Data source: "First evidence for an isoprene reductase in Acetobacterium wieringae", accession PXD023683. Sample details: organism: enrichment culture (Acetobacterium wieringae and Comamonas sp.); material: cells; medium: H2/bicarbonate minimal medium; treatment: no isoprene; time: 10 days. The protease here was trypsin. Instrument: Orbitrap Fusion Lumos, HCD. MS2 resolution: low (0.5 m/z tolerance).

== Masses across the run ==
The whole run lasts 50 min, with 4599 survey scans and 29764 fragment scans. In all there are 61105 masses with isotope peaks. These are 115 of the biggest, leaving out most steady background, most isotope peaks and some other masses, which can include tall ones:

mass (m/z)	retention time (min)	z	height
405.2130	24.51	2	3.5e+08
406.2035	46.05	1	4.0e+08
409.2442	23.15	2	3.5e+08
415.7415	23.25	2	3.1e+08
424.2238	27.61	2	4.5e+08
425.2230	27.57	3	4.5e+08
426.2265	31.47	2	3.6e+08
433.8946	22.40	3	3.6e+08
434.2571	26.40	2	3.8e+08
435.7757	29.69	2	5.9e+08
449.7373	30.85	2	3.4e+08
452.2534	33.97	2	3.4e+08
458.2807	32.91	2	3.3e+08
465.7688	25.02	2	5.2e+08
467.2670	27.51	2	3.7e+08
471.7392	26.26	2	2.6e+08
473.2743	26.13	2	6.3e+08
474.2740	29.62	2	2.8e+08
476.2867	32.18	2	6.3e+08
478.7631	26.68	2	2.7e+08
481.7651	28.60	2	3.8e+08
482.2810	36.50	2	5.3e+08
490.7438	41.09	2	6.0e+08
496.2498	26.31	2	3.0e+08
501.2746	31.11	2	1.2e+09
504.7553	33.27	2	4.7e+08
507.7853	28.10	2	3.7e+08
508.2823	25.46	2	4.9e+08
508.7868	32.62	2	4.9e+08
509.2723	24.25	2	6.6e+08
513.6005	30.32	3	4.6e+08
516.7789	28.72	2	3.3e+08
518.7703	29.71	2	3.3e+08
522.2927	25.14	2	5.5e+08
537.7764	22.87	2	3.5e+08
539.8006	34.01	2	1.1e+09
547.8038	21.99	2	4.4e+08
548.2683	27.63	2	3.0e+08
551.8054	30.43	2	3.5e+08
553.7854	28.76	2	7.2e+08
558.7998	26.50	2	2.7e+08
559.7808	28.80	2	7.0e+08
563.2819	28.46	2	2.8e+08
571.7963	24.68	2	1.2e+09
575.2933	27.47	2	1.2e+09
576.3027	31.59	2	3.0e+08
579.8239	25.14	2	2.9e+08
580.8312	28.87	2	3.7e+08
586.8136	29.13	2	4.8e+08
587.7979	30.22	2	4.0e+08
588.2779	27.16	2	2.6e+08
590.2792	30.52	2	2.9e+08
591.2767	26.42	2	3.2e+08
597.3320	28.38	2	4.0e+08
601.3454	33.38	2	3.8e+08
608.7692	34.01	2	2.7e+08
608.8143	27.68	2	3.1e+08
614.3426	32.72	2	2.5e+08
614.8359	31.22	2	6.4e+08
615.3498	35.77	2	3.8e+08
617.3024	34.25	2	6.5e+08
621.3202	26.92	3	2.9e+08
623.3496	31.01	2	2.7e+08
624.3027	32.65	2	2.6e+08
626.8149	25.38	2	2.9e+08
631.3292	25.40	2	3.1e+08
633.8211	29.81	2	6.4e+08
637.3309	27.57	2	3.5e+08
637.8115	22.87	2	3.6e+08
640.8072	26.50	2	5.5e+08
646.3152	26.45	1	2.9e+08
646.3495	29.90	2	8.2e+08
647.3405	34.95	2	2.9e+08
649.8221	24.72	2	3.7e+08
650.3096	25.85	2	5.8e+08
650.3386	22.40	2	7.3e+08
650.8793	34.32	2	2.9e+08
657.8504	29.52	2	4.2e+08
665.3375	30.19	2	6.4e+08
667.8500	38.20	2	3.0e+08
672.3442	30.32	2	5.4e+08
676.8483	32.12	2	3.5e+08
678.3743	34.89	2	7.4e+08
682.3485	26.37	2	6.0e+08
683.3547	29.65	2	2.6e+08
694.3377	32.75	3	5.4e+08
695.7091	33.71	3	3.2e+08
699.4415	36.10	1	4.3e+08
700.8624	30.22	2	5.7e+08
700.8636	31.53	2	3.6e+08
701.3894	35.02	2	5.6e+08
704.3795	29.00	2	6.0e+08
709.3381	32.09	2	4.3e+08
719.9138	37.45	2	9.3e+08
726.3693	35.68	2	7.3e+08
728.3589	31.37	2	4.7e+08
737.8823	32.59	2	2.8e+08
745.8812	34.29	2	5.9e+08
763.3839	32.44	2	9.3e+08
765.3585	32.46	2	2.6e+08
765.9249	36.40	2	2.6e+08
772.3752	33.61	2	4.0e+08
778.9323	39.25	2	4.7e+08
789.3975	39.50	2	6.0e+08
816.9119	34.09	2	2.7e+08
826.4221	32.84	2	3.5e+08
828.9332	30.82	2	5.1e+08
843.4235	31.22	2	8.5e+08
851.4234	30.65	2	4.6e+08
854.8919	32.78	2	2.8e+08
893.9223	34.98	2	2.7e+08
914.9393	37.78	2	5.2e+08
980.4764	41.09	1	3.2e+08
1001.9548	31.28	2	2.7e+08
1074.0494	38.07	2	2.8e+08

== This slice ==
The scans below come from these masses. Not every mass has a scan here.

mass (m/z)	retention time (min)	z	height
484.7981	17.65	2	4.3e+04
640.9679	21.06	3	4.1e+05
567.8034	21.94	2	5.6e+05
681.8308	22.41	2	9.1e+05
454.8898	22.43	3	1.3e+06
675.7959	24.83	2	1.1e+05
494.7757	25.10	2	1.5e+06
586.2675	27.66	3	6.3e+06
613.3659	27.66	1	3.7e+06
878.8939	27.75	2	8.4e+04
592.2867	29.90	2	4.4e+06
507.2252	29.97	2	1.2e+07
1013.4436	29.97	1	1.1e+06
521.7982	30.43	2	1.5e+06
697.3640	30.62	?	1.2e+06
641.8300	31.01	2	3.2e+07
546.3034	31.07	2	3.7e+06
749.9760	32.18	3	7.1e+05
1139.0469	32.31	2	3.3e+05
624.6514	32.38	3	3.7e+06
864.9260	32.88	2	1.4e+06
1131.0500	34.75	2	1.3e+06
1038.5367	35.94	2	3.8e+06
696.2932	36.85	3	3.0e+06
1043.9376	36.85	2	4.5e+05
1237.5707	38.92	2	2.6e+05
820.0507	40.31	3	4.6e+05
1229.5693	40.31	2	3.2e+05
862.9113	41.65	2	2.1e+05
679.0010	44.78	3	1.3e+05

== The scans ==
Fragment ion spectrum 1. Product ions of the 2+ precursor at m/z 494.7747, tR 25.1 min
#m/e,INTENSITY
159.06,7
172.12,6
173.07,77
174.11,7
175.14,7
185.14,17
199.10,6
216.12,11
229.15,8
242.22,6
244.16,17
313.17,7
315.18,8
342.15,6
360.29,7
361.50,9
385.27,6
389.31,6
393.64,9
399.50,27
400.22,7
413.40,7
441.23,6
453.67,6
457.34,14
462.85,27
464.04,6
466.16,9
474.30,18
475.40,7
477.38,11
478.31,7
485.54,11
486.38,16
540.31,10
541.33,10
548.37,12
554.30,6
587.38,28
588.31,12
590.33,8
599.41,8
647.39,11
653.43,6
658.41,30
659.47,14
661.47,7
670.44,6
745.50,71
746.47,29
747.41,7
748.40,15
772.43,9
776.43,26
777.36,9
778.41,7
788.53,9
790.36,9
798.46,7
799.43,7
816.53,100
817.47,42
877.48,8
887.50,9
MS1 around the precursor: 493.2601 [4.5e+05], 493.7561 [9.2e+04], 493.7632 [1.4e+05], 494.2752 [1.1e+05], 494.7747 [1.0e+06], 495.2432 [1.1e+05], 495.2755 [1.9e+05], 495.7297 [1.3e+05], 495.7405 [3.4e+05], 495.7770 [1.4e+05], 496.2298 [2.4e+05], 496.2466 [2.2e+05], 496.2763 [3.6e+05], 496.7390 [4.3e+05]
Matched peaks:
360.29  y3+
474.30  y4+
587.38  y5+
658.41  y6+
745.50  y7+
816.53  y8+
887.50  y9+
173.07  b2+
244.16  b3+
229.15  y2-NH3+
342.15  y3-H2O+
457.34  y4-NH3+
798.46  y8-H2O+
799.43  y8-NH3+
313.17  b4-H2O+
216.12  a3+
475.40  y4+ isotope
588.31  y5+ isotope
659.47  y6+ isotope
746.47  y7+ isotope
817.47  y8+ isotope
Rank 1: TAASALNNVK (99%)

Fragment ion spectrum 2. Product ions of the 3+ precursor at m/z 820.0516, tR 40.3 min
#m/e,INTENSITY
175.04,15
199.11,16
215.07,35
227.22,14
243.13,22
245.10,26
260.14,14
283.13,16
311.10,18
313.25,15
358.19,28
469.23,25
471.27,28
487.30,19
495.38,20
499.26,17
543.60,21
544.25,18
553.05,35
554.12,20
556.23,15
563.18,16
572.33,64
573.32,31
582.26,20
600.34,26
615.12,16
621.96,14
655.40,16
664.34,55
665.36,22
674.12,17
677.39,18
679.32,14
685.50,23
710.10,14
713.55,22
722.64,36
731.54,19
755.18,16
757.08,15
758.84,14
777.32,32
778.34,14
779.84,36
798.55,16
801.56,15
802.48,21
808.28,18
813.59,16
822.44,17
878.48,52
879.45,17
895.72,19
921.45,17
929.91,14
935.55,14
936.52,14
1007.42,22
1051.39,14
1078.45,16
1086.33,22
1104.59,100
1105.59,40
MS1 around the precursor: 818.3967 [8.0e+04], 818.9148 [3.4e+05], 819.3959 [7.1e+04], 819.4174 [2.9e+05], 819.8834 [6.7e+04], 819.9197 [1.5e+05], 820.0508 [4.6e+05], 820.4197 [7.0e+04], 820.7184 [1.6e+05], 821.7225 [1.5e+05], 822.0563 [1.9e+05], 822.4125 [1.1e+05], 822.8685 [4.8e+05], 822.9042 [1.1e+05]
Matched peaks:
175.04  y1+
563.18  y4+
664.34  y5+
777.32  y6+
878.48  y7+
1007.42  y8+
1104.59  y9+
553.05  y9++
929.91  y15++
243.13  b2+
358.19  b3+
487.30  b4+
600.34  b5+
713.55  b6+
469.23  b4-H2O+
215.07  a2+
572.33  a5+
665.36  y5+ isotope
778.34  y6+ isotope
879.45  y7+ isotope
1105.59  y9+ isotope
Rank 1: ELDELIFYSDEPETITQMER (99%)

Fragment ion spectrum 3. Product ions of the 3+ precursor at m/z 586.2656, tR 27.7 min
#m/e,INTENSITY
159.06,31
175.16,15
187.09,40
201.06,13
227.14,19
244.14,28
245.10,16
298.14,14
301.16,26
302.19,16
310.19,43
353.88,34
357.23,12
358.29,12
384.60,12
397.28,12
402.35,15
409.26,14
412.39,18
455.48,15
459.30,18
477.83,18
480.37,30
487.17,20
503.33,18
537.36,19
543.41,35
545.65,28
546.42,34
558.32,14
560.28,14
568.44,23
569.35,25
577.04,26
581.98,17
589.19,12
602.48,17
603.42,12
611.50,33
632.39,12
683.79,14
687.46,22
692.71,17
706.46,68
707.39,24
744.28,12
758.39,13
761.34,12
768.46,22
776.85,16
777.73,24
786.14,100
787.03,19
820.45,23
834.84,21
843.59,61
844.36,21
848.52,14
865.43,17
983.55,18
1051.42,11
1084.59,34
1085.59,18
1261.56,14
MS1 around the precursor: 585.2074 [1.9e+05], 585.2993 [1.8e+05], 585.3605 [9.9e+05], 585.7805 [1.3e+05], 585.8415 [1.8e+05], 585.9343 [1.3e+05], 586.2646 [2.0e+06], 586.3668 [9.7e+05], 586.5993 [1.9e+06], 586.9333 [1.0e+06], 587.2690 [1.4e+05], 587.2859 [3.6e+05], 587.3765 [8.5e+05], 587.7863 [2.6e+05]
Matched peaks:
310.19  y2+
409.26  y3+
480.37  y4+
706.46  y6+
353.88  y6++
820.45  y7+
983.55  y8+
1084.59  y9+
611.50  y10++
786.14  y13++
843.59  y14++
187.09  b2+
244.14  b3+
1051.42  b9+
602.48  y10-H2O++
159.06  a2+
707.39  y6+ isotope
1085.59  y9+ isotope
Rank 1: ADGEYHTYNPEAVYK (99%)

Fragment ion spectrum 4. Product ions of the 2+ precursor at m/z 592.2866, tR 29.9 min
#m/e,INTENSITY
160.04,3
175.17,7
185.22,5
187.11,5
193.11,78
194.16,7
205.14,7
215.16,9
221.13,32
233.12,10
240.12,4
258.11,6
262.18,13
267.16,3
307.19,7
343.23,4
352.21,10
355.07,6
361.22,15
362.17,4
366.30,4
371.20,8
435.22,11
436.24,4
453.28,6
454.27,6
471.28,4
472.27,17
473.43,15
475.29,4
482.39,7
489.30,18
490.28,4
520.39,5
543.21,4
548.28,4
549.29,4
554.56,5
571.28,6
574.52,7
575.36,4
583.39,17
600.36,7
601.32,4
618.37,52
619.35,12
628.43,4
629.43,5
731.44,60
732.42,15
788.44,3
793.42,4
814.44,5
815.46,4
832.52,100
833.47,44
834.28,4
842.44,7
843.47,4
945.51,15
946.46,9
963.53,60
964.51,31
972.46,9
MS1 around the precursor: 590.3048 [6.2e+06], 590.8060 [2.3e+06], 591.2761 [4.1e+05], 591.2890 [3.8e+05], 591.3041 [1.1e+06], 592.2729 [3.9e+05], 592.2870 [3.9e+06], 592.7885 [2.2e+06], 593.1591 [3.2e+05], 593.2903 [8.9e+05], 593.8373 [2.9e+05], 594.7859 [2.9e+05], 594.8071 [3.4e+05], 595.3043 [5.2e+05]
Matched peaks:
262.18  y2+
361.22  y3+
489.30  y4+
618.37  y5+
731.44  y6+
366.30  y6++
832.52  y7+
963.53  y8+
482.39  y8++
221.13  b2+
352.21  b3+
453.28  b4+
343.23  y3-H2O+
471.28  y4-H2O+
472.27  y4-NH3+
600.36  y5-H2O+
814.44  y7-H2O+
945.51  y8-H2O+
435.22  b4-H2O+
548.28  b5-H2O+
193.11  a2+
583.39  precursor-H2O++
362.17  y3+ isotope
490.28  y4+ isotope
619.35  y5+ isotope
732.42  y6+ isotope
833.47  y7+ isotope
964.51  y8+ isotope
Rank 1: GYMTIEQVDK (99%)

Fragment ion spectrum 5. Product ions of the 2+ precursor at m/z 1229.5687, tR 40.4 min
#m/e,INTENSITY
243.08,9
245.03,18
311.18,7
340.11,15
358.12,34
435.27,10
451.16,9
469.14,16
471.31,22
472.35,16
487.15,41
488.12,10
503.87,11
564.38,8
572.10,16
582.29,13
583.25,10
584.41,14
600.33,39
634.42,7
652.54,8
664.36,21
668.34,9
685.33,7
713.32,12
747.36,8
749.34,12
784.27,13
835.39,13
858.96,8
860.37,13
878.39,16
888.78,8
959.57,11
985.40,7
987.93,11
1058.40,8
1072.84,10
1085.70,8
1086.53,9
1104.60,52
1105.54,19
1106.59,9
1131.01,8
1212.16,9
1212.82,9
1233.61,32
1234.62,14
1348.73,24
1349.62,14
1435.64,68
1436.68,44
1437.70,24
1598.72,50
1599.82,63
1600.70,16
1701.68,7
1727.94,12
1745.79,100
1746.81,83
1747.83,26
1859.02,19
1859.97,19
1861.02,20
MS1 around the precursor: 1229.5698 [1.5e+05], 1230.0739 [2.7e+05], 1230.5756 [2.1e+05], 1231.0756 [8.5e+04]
Same neutral mass as scan 2, in a different charge state and at about the same time. The peaks in common include that scan's b2+, b3+, b4+, b5+, b6+, y5+, y7+ and y9+.
Matched peaks:
435.27  y3+
664.36  y5+
878.39  y7+
1104.60  y9+
1233.61  y10+
1348.73  y11+
1435.64  y12+
1598.72  y13+
1745.79  y14+
1859.02  y15+
243.08  b2+
358.12  b3+
487.15  b4+
600.33  b5+
713.32  b6+
860.37  b7+
1086.53  y9-H2O+
340.11  b3-H2O+
469.14  b4-H2O+
582.29  b5-H2O+
685.33  a6+
488.12  b4+ isotope
1105.54  y9+ isotope
1234.62  y10+ isotope
1349.62  y11+ isotope
1436.68  y12+ isotope
1746.81  y14+ isotope
1859.97  y15+ isotope
Rank 1: ELDELIFYSDEPETITQMER (99%)

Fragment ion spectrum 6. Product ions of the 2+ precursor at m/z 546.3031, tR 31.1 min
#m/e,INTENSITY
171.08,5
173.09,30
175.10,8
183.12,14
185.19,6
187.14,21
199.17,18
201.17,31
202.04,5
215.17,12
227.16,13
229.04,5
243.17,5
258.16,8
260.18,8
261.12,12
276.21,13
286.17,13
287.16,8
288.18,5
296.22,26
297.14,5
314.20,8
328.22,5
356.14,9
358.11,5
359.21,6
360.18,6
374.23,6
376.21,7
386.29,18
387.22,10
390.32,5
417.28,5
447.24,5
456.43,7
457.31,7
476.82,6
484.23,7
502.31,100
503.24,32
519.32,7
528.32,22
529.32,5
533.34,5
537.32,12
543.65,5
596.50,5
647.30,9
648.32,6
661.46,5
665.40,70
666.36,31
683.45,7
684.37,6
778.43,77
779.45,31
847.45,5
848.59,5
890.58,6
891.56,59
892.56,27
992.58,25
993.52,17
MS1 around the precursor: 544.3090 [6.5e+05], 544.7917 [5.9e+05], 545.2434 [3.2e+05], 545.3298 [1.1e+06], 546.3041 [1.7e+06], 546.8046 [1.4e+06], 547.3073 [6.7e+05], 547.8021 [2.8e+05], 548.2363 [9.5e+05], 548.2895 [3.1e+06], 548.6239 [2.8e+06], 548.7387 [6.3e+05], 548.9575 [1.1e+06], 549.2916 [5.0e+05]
Matched peaks:
276.21  y2+
502.31  y4+
665.40  y5+
778.43  y6+
891.56  y7+
992.58  y8+
201.17  b2+
314.20  b3+
258.16  y2-H2O+
484.23  y4-H2O+
647.30  y5-H2O+
183.12  b2-H2O+
296.22  b3-H2O+
173.09  a2+
286.17  a3+
537.32  precursor-H2O++
503.24  y4+ isotope
666.36  y5+ isotope
779.45  y6+ isotope
892.56  y7+ isotope
993.52  y8+ isotope
Rank 1: VTILYPEEK (95%)

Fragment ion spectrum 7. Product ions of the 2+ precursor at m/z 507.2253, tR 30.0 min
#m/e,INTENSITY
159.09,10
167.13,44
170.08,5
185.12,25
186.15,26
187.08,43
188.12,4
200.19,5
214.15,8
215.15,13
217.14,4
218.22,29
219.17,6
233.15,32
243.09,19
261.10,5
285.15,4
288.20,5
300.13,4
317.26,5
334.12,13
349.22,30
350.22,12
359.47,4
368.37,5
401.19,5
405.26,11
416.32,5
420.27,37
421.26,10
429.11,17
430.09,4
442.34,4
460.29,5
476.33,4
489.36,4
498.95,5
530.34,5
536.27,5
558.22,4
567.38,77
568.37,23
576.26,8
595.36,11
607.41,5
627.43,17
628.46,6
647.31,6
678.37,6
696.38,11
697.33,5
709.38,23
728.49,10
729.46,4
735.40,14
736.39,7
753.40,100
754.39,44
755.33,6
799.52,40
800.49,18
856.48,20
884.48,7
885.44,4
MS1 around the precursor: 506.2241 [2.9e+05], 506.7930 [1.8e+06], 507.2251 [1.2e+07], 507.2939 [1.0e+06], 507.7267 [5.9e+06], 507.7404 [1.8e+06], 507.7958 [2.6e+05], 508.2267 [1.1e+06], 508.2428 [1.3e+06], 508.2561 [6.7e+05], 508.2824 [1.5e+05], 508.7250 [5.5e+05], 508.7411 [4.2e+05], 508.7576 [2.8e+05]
Matched peaks:
218.22  y2+
349.22  y3+
420.27  y4+
567.38  y5+
696.38  y6+
753.40  y7+
884.48  y8+
261.10  b2+
200.19  y2-H2O+
678.37  y6-H2O+
735.40  y7-H2O+
243.09  b2-H2O+
300.13  b3-H2O+
429.11  b4-H2O+
576.26  b5-H2O+
647.31  b6-H2O+
233.15  a2+
421.26  y4+ isotope
430.09  b4-H2O+ isotope
568.37  y5+ isotope
697.33  y6+ isotope
754.39  y7+ isotope
885.44  y8+ isotope
Rank 1: EMGEFAMAK (99%)

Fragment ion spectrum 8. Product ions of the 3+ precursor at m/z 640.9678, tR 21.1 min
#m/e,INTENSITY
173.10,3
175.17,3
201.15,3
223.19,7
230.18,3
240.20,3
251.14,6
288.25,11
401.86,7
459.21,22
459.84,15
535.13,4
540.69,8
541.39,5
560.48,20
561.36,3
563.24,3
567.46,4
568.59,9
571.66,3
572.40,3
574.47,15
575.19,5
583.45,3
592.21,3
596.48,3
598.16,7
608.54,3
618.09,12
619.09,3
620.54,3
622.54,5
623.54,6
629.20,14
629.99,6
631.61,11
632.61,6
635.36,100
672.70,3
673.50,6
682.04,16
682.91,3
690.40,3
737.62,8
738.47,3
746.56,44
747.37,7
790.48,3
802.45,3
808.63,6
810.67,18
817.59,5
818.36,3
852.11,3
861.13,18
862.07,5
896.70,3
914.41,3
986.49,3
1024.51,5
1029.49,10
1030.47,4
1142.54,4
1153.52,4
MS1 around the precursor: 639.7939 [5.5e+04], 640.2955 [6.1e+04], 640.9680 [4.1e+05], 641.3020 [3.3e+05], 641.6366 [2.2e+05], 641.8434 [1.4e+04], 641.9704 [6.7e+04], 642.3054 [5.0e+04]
Matched peaks:
175.17  y1+
288.25  y2+
459.21  y7++
618.09  y10++
682.04  y11++
746.56  y12++
810.67  y13++
861.13  y14++
574.47  y14+++
896.70  y15++
201.15  b2+
817.59  b14++
737.62  y12-H2O++
173.10  a2+
560.48  y9++ or b10++
629.20  b11-H2O++ or y5-NH3+
635.36  precursor-H2O+++
Rank 1: EATKEQDSDDRTQEIR (99%)

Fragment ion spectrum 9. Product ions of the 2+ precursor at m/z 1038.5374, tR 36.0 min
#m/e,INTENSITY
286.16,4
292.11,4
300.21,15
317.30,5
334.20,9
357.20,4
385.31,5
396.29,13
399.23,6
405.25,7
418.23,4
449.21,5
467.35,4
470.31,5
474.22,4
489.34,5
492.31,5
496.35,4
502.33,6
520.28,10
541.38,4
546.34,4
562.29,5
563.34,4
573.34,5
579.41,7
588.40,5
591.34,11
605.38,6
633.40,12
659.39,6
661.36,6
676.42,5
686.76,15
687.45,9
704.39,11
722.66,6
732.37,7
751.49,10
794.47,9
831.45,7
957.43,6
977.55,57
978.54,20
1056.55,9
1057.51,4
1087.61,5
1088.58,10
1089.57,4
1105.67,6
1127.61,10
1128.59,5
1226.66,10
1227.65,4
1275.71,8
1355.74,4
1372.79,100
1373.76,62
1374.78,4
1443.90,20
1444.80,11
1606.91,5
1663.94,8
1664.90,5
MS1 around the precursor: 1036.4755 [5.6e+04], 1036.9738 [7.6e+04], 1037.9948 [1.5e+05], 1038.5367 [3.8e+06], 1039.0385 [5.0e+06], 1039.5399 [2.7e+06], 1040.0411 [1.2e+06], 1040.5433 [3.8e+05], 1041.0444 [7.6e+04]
Matched peaks:
317.30  y3+
579.41  y5+
751.49  y7+
977.55  y9+
1105.67  y10+
1275.71  y12+
1372.79  y13+
686.76  y13++
1443.90  y14+
722.66  y14++
1606.91  y15+
1663.94  y16+
300.21  b3+
470.31  b5+
633.40  b6+
704.39  b7+
399.23  y4-NH3+
562.29  y5-NH3+
1087.61  y10-H2O+
1088.58  y10-NH3+
1355.74  y13-NH3+
396.29  b4-NH3+
385.31  a4+
605.38  a6+
978.54  y9+ isotope
1089.57  y10-NH3+ isotope
1373.76  y13+ isotope
1444.80  y14+ isotope
1664.90  y16+ isotope
Rank 1: LADLGYAPGLQPEGDYVAVK (99%)

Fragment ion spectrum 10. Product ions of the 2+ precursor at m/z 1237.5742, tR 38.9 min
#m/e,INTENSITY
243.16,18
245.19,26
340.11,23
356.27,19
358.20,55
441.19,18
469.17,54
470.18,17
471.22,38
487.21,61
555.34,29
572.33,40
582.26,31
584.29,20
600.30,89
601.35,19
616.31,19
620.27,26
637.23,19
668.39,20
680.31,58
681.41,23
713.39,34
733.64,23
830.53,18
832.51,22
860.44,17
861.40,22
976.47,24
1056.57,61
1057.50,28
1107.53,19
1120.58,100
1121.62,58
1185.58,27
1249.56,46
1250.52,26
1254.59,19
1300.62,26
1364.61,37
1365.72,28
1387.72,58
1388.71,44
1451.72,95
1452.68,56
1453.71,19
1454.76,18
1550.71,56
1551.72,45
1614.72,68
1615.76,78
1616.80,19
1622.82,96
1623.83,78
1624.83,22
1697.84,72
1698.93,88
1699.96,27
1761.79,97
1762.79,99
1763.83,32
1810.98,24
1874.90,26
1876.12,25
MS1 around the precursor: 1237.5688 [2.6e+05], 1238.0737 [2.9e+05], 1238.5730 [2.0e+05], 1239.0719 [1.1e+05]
Against scan 2, this peptide measures about 16.00 Da heavier. Shared peaks include scan 2's b2+, b3+, b4+, b5+ and b6+. Moved by the same mass: scan 2's y5+ to 680.31, y9+ to 1120.58.
Matched peaks:
680.31  y5+
1120.58  y9+
1249.56  y10+
1364.61  y11+
1614.72  y13+
1761.79  y14+
1874.90  y15+
243.16  b2+
358.20  b3+
487.21  b4+
600.30  b5+
713.39  b6+
860.44  b7+
616.31  y10-H2O++
1107.53  y18-H2O++
340.11  b3-H2O+
469.17  b4-H2O+
582.26  b5-H2O+
572.33  a5+
832.51  a7+
1451.72  y12+ or b12+
470.18  b4-H2O+ isotope
601.35  b5+ isotope
681.41  y5+ isotope
1121.62  y9+ isotope
1250.52  y10+ isotope
1365.72  y11+ isotope
1615.76  y13+ isotope
1762.79  y14+ isotope
Rank 1: ELDELIFYSDEPETITQM[Oxidation]ER (90%)

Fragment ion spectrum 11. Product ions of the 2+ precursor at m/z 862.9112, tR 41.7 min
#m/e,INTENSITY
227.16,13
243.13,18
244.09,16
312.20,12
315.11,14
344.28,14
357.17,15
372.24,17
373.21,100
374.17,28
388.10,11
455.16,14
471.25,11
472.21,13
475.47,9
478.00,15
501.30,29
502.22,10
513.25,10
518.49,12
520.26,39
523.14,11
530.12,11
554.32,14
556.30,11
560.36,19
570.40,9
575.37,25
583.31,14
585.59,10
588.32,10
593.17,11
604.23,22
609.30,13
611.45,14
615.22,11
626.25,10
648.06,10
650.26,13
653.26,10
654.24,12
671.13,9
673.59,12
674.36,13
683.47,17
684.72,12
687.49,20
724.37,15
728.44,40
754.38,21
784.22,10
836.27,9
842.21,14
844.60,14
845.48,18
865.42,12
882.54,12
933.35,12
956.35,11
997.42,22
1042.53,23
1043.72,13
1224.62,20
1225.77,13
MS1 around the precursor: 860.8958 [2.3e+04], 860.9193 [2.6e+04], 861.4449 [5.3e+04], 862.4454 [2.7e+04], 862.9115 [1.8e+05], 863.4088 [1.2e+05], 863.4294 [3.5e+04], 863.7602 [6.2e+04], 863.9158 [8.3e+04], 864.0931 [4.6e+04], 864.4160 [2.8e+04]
Matched peaks:
373.21  y3+
520.26  y4+
683.47  y5+
754.38  y6+
882.54  y7+
997.42  y8+
1224.62  y10+
372.24  b3+
501.30  b4+
615.22  b5+
728.44  b6+
1042.53  b9+
865.42  y7-NH3+
344.28  a3+
374.17  y3+ isotope
502.22  b4+ isotope
1043.72  b9+ isotope
1225.77  y10+ isotope
Rank 1: [Gln->pyro-Glu]-QFIENLDQAYFPEK (99%)

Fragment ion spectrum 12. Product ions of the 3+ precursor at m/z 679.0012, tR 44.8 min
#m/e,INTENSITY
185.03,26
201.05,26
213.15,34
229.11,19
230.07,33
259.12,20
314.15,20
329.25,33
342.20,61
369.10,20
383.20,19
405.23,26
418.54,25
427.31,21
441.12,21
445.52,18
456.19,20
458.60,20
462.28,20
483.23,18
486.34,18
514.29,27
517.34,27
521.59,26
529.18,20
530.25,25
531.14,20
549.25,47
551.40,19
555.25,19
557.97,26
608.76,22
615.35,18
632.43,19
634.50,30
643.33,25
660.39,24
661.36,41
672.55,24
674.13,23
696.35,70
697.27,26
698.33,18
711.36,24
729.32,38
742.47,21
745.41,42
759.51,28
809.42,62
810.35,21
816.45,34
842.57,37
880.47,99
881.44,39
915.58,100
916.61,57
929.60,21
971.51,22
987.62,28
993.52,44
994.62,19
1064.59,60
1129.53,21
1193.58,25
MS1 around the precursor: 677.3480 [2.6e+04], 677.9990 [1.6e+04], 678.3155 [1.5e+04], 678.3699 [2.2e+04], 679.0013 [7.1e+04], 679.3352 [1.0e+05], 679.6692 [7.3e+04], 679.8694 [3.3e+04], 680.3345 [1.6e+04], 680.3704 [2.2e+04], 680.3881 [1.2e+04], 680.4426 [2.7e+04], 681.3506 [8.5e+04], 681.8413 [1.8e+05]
Matched peaks:
462.28  y4+
549.25  y5+
696.35  y6+
809.42  y7+
405.23  y7++
880.47  y8+
993.52  y9+
1064.59  y10+
1193.58  y11+
230.07  b2+
329.25  b3+
529.18  b5+
729.32  b7+
842.57  b8+
971.51  b9+
486.34  b9++
383.20  b4-NH3+
711.36  b7-H2O+
661.36  b13-H2O++
697.27  y6+ isotope
810.35  y7+ isotope
881.44  y8+ isotope
994.62  y9+ isotope
Rank 1: NDVAESLIEAIALM[Oxidation]SEADK (99%)

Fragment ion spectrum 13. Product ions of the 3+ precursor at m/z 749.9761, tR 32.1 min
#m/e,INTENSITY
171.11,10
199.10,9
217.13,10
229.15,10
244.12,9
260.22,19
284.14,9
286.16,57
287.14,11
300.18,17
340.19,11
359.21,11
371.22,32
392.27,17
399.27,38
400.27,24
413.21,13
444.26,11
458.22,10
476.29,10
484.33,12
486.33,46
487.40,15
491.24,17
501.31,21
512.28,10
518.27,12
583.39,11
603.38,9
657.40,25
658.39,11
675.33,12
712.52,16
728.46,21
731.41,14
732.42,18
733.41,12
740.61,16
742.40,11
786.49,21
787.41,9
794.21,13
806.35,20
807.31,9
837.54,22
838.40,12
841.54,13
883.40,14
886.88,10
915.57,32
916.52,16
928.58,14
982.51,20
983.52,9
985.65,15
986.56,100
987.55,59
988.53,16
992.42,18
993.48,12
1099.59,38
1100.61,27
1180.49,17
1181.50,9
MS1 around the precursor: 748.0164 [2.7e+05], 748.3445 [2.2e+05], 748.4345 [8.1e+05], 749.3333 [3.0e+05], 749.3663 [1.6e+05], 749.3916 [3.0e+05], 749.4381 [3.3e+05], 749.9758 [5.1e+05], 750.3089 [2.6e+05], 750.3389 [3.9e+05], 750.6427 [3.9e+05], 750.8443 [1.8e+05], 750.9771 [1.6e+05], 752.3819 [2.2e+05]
Matched peaks:
399.27  y3+
675.33  y5+
806.35  y6+
992.42  y8+
1180.49  y10+
712.52  y13++
794.21  y14++
837.54  y15++
886.88  y16++
476.29  b5+
458.22  b5-H2O+
993.48  y8+ isotope
1181.50  y10+ isotope
Rank 1: AGSEMVSYGDAGMSVMEM[Oxidation]SHR (80%); or AGSEMVSYGDAGMSVM[Oxidation]EMSHR (10%)

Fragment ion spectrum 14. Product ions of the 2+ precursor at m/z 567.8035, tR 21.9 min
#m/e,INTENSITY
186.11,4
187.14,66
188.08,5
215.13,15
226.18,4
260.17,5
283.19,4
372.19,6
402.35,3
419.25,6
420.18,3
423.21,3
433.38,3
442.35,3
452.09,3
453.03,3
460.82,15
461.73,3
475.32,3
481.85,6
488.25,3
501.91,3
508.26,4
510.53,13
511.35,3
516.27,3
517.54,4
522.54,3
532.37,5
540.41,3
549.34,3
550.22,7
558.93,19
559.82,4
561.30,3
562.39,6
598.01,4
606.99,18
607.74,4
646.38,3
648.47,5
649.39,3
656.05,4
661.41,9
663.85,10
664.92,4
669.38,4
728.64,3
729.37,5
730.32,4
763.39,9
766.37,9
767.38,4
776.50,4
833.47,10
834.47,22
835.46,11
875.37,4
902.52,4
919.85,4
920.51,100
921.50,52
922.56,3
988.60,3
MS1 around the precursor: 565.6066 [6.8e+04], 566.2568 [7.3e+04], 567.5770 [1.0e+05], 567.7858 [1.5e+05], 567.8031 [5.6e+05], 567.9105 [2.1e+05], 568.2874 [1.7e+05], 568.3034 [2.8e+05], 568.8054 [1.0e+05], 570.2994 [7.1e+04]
Matched peaks:
433.38  y4+
562.39  y5+
661.41  y6+
776.50  y7+
833.47  y8+
920.51  y9+
460.82  y9++
215.13  b2+
988.60  b10+
902.52  y9-H2O+
187.14  a2+
558.93  precursor-H2O++
921.50  y9+ isotope
Rank 1: TISGDVETGKK (99%)

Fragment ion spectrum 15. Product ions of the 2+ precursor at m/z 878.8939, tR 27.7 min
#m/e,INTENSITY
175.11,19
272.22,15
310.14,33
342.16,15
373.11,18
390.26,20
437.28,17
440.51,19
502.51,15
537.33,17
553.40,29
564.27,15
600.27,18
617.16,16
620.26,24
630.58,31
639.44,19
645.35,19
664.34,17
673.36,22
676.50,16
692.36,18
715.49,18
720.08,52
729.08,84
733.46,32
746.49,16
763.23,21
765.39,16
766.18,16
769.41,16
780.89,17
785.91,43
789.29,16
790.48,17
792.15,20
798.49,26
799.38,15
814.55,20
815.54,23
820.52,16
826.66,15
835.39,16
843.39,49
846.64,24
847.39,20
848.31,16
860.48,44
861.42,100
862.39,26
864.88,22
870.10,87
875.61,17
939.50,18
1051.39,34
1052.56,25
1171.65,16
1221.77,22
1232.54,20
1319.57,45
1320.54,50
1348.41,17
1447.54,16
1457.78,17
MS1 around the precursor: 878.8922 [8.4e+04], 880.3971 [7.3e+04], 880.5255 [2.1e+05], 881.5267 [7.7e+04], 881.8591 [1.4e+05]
Same neutral mass as scan 3, in a different charge state and at about the same time. Recurring here: scan 3's b9+, y2+, y7+, y13++ and y14++.
Matched peaks:
310.14  y2+
820.52  y7+
1221.77  y10+
785.91  y13++
843.39  y14++
373.11  b4+
673.36  b6+
1051.39  b9+
639.44  b11++
1348.41  b12+
1447.54  b13+
645.35  a6+
870.10  precursor-H2O++
1052.56  b9+ isotope
Rank 1: ADGEYHTYNPEAVYK (99%)

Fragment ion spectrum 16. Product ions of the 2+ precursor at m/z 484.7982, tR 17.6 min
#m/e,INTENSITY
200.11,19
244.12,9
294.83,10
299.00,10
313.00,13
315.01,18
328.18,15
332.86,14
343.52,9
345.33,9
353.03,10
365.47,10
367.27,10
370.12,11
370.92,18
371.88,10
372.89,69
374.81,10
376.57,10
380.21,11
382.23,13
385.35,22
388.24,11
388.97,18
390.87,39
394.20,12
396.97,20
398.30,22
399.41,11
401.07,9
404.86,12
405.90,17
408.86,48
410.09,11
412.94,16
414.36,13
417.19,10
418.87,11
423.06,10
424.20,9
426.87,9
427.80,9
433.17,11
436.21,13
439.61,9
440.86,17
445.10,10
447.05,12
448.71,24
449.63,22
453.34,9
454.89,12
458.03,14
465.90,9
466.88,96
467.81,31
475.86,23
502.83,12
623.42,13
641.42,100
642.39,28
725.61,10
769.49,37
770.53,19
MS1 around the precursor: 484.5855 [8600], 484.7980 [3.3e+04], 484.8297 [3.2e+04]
Matched peaks: no ion series assigned
Rank 1: unassigned

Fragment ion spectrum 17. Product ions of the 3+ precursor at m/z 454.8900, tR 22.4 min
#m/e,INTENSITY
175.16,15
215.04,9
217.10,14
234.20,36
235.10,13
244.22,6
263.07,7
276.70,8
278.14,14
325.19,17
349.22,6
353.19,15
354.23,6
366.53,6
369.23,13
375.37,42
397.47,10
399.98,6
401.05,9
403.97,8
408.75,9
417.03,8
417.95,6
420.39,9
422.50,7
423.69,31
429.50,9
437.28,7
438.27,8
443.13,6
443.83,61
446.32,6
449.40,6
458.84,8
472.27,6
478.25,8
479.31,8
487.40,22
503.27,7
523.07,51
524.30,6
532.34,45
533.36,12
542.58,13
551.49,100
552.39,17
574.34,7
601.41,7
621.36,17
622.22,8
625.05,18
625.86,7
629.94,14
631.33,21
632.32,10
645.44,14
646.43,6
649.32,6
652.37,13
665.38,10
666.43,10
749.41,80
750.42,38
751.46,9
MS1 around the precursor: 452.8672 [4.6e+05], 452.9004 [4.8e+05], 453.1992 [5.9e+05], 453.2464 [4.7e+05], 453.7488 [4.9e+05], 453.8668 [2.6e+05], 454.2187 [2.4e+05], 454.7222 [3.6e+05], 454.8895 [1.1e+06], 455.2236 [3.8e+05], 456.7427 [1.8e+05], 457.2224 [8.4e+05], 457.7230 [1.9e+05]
Matched peaks:
652.37  y5+
749.41  y6+
375.37  y6++
443.83  y7++
551.49  y10++
625.05  y11++
234.20  a2+
523.07  y9++ or y4+
750.42  y6+ isotope
Rank 1: NFGSAHPEGYRK (99%)

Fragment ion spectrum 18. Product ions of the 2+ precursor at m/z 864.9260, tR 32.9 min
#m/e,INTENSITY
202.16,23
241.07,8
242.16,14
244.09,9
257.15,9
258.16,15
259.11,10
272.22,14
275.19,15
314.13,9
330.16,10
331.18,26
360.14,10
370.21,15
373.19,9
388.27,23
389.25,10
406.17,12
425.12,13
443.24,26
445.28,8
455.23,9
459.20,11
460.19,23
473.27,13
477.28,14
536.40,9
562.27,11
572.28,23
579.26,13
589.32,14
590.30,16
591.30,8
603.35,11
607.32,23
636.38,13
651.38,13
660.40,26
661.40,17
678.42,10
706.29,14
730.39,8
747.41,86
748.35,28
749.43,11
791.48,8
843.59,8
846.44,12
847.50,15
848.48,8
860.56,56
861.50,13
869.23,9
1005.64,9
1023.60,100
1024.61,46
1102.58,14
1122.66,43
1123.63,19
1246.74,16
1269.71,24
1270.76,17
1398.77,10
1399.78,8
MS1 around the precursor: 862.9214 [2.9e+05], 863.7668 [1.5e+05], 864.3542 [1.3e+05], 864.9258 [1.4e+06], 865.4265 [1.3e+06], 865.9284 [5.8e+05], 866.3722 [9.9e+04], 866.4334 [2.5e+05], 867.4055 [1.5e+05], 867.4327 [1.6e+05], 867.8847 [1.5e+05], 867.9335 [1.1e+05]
Matched peaks:
275.19  y2+
388.27  y3+
603.35  y5+
660.40  y6+
747.41  y7+
860.56  y8+
1023.60  y9+
1122.66  y10+
1269.71  y11+
1398.77  y12+
202.16  b2+
331.18  b3+
460.19  b4+
607.32  b5+
706.29  b6+
257.15  y2-H2O+
258.16  y2-NH3+
370.21  y3-H2O+
730.39  y7-NH3+
843.59  y8-NH3+
314.13  b3-NH3+
443.24  b4-NH3+
589.32  b5-H2O+
590.30  b5-NH3+
579.26  a5+
678.42  a6+
748.35  y7+ isotope
861.50  y8+ isotope
1024.61  y9+ isotope
1123.63  y10+ isotope
1270.76  y11+ isotope
1399.78  y12+ isotope
Rank 1: SNEEFVYISGSQIQK (99%)

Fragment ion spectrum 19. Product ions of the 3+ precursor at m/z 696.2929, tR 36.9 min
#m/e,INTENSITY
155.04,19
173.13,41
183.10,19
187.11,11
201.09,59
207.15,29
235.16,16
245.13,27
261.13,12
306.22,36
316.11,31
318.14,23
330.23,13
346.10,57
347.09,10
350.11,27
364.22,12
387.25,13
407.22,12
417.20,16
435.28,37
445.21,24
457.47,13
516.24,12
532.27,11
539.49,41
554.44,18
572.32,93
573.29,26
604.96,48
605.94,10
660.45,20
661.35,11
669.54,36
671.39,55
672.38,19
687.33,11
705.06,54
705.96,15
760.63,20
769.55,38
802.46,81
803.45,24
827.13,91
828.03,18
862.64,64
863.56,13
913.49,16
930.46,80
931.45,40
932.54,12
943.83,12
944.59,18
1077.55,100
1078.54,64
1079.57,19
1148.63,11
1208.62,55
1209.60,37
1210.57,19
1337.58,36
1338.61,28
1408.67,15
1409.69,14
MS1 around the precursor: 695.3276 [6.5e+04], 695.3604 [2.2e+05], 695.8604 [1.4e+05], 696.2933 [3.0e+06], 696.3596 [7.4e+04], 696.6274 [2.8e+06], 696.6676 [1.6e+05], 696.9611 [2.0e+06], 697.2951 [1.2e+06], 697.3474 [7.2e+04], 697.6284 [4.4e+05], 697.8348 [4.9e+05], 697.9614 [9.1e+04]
Matched peaks:
306.22  y2+
572.32  y4+
671.39  y5+
802.46  y6+
930.46  y7+
1077.55  y8+
539.49  y8++
1208.62  y9+
604.96  y9++
1337.58  y10+
669.54  y10++
1408.67  y11+
705.06  y11++
769.55  y12++
862.64  y14++
943.83  y15++
201.09  b2+
364.22  b3+
913.49  y7-NH3+
660.45  y10-H2O++
760.63  y12-H2O++
183.10  b2-H2O+
532.27  b5-H2O+
173.13  a2+
407.22  a4+
417.20  b4-H2O+ or y3-H2O+
435.28  y3+ or b4+
827.13  y13++ or b14++
573.29  y4+ isotope
672.38  y5+ isotope
803.45  y6+ isotope
931.45  y7+ isotope
1078.54  y8+ isotope
1209.60  y9+ isotope
1338.61  y10+ isotope
1409.69  y11+ isotope
Rank 1: EAYADEAEMFQMVHEMR (99%)

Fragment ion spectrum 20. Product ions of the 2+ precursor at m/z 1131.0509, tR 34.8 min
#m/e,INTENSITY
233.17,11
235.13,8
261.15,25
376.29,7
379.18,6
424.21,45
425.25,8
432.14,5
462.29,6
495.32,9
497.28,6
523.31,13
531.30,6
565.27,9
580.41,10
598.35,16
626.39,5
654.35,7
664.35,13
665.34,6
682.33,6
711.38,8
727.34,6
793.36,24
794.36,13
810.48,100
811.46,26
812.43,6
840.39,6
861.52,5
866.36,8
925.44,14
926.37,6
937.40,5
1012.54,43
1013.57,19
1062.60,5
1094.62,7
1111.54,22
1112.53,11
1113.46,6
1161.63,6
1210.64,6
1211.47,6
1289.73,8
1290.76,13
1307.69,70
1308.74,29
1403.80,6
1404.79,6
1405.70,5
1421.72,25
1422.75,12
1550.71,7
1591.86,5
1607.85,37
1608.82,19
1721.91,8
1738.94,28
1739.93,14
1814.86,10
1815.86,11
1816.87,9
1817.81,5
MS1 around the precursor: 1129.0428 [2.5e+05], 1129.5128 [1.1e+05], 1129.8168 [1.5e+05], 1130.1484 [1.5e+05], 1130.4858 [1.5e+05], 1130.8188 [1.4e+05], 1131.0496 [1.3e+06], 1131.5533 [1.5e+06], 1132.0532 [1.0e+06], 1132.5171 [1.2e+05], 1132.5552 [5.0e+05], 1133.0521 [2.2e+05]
Matched peaks:
497.28  y4+
598.35  y5+
810.48  y7+
925.44  y8+
1012.54  y9+
1111.54  y10+
1210.64  y11+
1307.69  y12+
1421.72  y13+
1550.71  y14+
1607.85  y15+
1738.94  y16+
261.15  b2+
424.21  b3+
523.31  b4+
654.35  b5+
711.38  b6+
840.39  b7+
580.41  y5-H2O+
793.36  y7-NH3+
1094.62  y10-NH3+
1289.73  y12-H2O+
1403.80  y13-H2O+
1404.79  y13-NH3+
937.40  b8-NH3+
233.17  a2+
495.32  a4+
626.39  a5+
425.25  b3+ isotope
794.36  y7-NH3+ isotope
811.46  y7+ isotope
1013.57  y9+ isotope
1112.53  y10+ isotope
1211.47  y11+ isotope
1308.74  y12+ isotope
1405.70  y13-NH3+ isotope
1422.75  y13+ isotope
1608.82  y15+ isotope
1739.93  y16+ isotope
Rank 1: FLYVMGENPVVSDPDTNHVK (99%)

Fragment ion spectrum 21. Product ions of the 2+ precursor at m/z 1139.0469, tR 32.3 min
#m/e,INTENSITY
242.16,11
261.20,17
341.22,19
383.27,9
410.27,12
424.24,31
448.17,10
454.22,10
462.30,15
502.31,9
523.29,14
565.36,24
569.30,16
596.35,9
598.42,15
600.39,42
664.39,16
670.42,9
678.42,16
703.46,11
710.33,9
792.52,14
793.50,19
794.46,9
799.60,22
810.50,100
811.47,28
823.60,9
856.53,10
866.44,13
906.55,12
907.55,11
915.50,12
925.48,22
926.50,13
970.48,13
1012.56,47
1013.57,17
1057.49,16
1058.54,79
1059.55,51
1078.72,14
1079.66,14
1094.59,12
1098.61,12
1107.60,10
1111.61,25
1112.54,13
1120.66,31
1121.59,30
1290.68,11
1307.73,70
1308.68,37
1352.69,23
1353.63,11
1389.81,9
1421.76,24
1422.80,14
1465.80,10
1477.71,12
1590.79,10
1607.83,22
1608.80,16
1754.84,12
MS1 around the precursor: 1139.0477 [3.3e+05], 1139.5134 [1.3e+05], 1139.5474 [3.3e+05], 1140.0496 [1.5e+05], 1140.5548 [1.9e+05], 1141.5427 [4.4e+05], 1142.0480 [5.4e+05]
Relative to scan 20, this peptide measures about 15.99 Da heavier. Recurring here: scan 20's y5+, y7+, y8+, y9+, y10+, y12+, y13+ and y15+. Shifted by that mass: that scan's b5+ to 670.42, b7+ to 856.53, y16+ to 1754.84.
Matched peaks:
383.27  y3+
598.42  y5+
810.50  y7+
925.48  y8+
1012.56  y9+
1111.61  y10+
1307.73  y12+
1421.76  y13+
1607.83  y15+
1754.84  y16+
261.20  b2+
424.24  b3+
523.29  b4+
670.42  b5+
856.53  b7+
970.48  b8+
1352.69  b12+
792.52  y7-H2O+
793.50  y7-NH3+
1094.59  y10-NH3+
1290.68  y12-NH3+
1590.79  y15-NH3+
794.46  y7-NH3+ isotope
811.47  y7+ isotope
926.50  y8+ isotope
1013.57  y9+ isotope
1112.54  y10+ isotope
1308.68  y12+ isotope
1353.63  b12+ isotope
1422.80  y13+ isotope
1608.80  y15+ isotope
Rank 1: FLYVM[Oxidation]GENPVVSDPDTNHVK (99%)

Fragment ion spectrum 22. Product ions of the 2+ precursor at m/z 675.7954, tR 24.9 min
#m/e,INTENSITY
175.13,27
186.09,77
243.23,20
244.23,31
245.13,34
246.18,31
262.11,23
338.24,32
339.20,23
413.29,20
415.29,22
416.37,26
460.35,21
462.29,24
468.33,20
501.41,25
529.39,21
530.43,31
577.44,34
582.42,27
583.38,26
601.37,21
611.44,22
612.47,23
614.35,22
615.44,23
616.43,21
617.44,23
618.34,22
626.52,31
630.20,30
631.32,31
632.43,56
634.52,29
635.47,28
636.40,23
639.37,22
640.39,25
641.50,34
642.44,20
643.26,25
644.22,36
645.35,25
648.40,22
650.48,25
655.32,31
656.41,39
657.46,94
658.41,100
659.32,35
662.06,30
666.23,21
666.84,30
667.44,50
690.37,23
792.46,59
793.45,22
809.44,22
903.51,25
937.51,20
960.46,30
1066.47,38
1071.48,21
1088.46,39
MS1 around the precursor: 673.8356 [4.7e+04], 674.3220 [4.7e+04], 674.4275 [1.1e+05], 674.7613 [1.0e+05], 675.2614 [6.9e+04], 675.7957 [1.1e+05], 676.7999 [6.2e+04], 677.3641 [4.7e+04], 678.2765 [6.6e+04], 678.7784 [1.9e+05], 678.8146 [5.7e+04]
Matched peaks:
462.29  y4+
577.44  y5+
690.37  y6+
1066.47  y9+
640.39  y11++
186.09  b2+
1088.46  b10+
643.26  b6-H2O+
1071.48  b10-NH3+
666.84  precursor-H2O++
Rank 1: ANVNDM[Oxidation]LDKAED (99%)

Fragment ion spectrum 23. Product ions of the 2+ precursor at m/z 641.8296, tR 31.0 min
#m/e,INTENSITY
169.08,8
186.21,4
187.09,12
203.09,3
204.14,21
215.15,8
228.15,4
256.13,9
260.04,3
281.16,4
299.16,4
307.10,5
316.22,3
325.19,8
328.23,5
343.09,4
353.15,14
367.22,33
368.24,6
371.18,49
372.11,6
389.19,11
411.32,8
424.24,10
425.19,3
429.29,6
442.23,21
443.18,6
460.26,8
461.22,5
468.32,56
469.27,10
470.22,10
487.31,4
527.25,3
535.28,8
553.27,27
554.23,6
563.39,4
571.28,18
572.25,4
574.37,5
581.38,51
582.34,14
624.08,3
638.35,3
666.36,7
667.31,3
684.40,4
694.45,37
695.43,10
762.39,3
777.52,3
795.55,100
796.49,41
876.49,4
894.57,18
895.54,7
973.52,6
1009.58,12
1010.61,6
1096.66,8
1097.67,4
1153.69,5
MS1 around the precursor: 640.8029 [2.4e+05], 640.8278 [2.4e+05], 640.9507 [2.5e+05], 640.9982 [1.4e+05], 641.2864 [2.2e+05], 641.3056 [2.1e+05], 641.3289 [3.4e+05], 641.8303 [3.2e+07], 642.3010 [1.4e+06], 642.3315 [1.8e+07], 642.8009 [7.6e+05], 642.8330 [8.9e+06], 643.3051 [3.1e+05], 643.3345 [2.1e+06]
Matched peaks:
204.14  y2+
367.22  y3+
468.32  y4+
581.38  y5+
694.45  y6+
795.55  y7+
894.57  y8+
1009.58  y9+
1096.66  y10+
1153.69  y11+
187.09  b2+
389.19  b4+
186.21  y2-H2O+
563.39  y5-H2O+
777.52  y7-H2O+
876.49  y8-H2O+
169.08  b2-H2O+
256.13  b3-H2O+
371.18  b4-H2O+
571.28  b6-H2O+
684.40  b7-H2O+
460.26  a5+
368.24  y3+ isotope
469.27  y4+ isotope
572.25  b6-H2O+ isotope
582.34  y5+ isotope
695.43  y6+ isotope
796.49  y7+ isotope
895.54  y8+ isotope
1010.61  y9+ isotope
1097.67  y10+ isotope
Rank 1: EGSDVTIITYGK (99%)

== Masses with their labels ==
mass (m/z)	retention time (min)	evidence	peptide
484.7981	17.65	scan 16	not assigned
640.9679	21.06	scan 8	EATKEQDSDDRTQEIR
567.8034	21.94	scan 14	TISGDVETGKK
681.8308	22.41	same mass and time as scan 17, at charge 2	NFGSAHPEGYRK
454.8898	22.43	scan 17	NFGSAHPEGYRK
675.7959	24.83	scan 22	ANVNDM[Oxidation]LDKAED
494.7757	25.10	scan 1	TAASALNNVK
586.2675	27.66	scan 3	ADGEYHTYNPEAVYK
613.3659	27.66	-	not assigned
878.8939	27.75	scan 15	ADGEYHTYNPEAVYK
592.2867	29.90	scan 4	GYMTIEQVDK
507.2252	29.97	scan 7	EMGEFAMAK
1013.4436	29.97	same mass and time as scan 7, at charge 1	EMGEFAMAK
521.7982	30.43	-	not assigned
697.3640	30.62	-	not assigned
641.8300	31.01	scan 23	EGSDVTIITYGK
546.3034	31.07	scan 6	VTILYPEEK
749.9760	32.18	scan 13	AGSEMVSYGDAGMSVMEM[Oxidation]SHR (site uncertain)
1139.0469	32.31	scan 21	FLYVM[Oxidation]GENPVVSDPDTNHVK
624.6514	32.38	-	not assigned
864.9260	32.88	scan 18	SNEEFVYISGSQIQK
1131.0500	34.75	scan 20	FLYVMGENPVVSDPDTNHVK
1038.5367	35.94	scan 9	LADLGYAPGLQPEGDYVAVK
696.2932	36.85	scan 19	EAYADEAEMFQMVHEMR
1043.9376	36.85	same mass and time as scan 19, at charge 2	EAYADEAEMFQMVHEMR
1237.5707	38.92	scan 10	ELDELIFYSDEPETITQM[Oxidation]ER
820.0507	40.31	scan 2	ELDELIFYSDEPETITQMER
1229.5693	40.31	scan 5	ELDELIFYSDEPETITQMER
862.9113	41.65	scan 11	[Gln->pyro-Glu]-QFIENLDQAYFPEK
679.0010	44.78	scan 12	NDVAESLIEAIALM[Oxidation]SEADK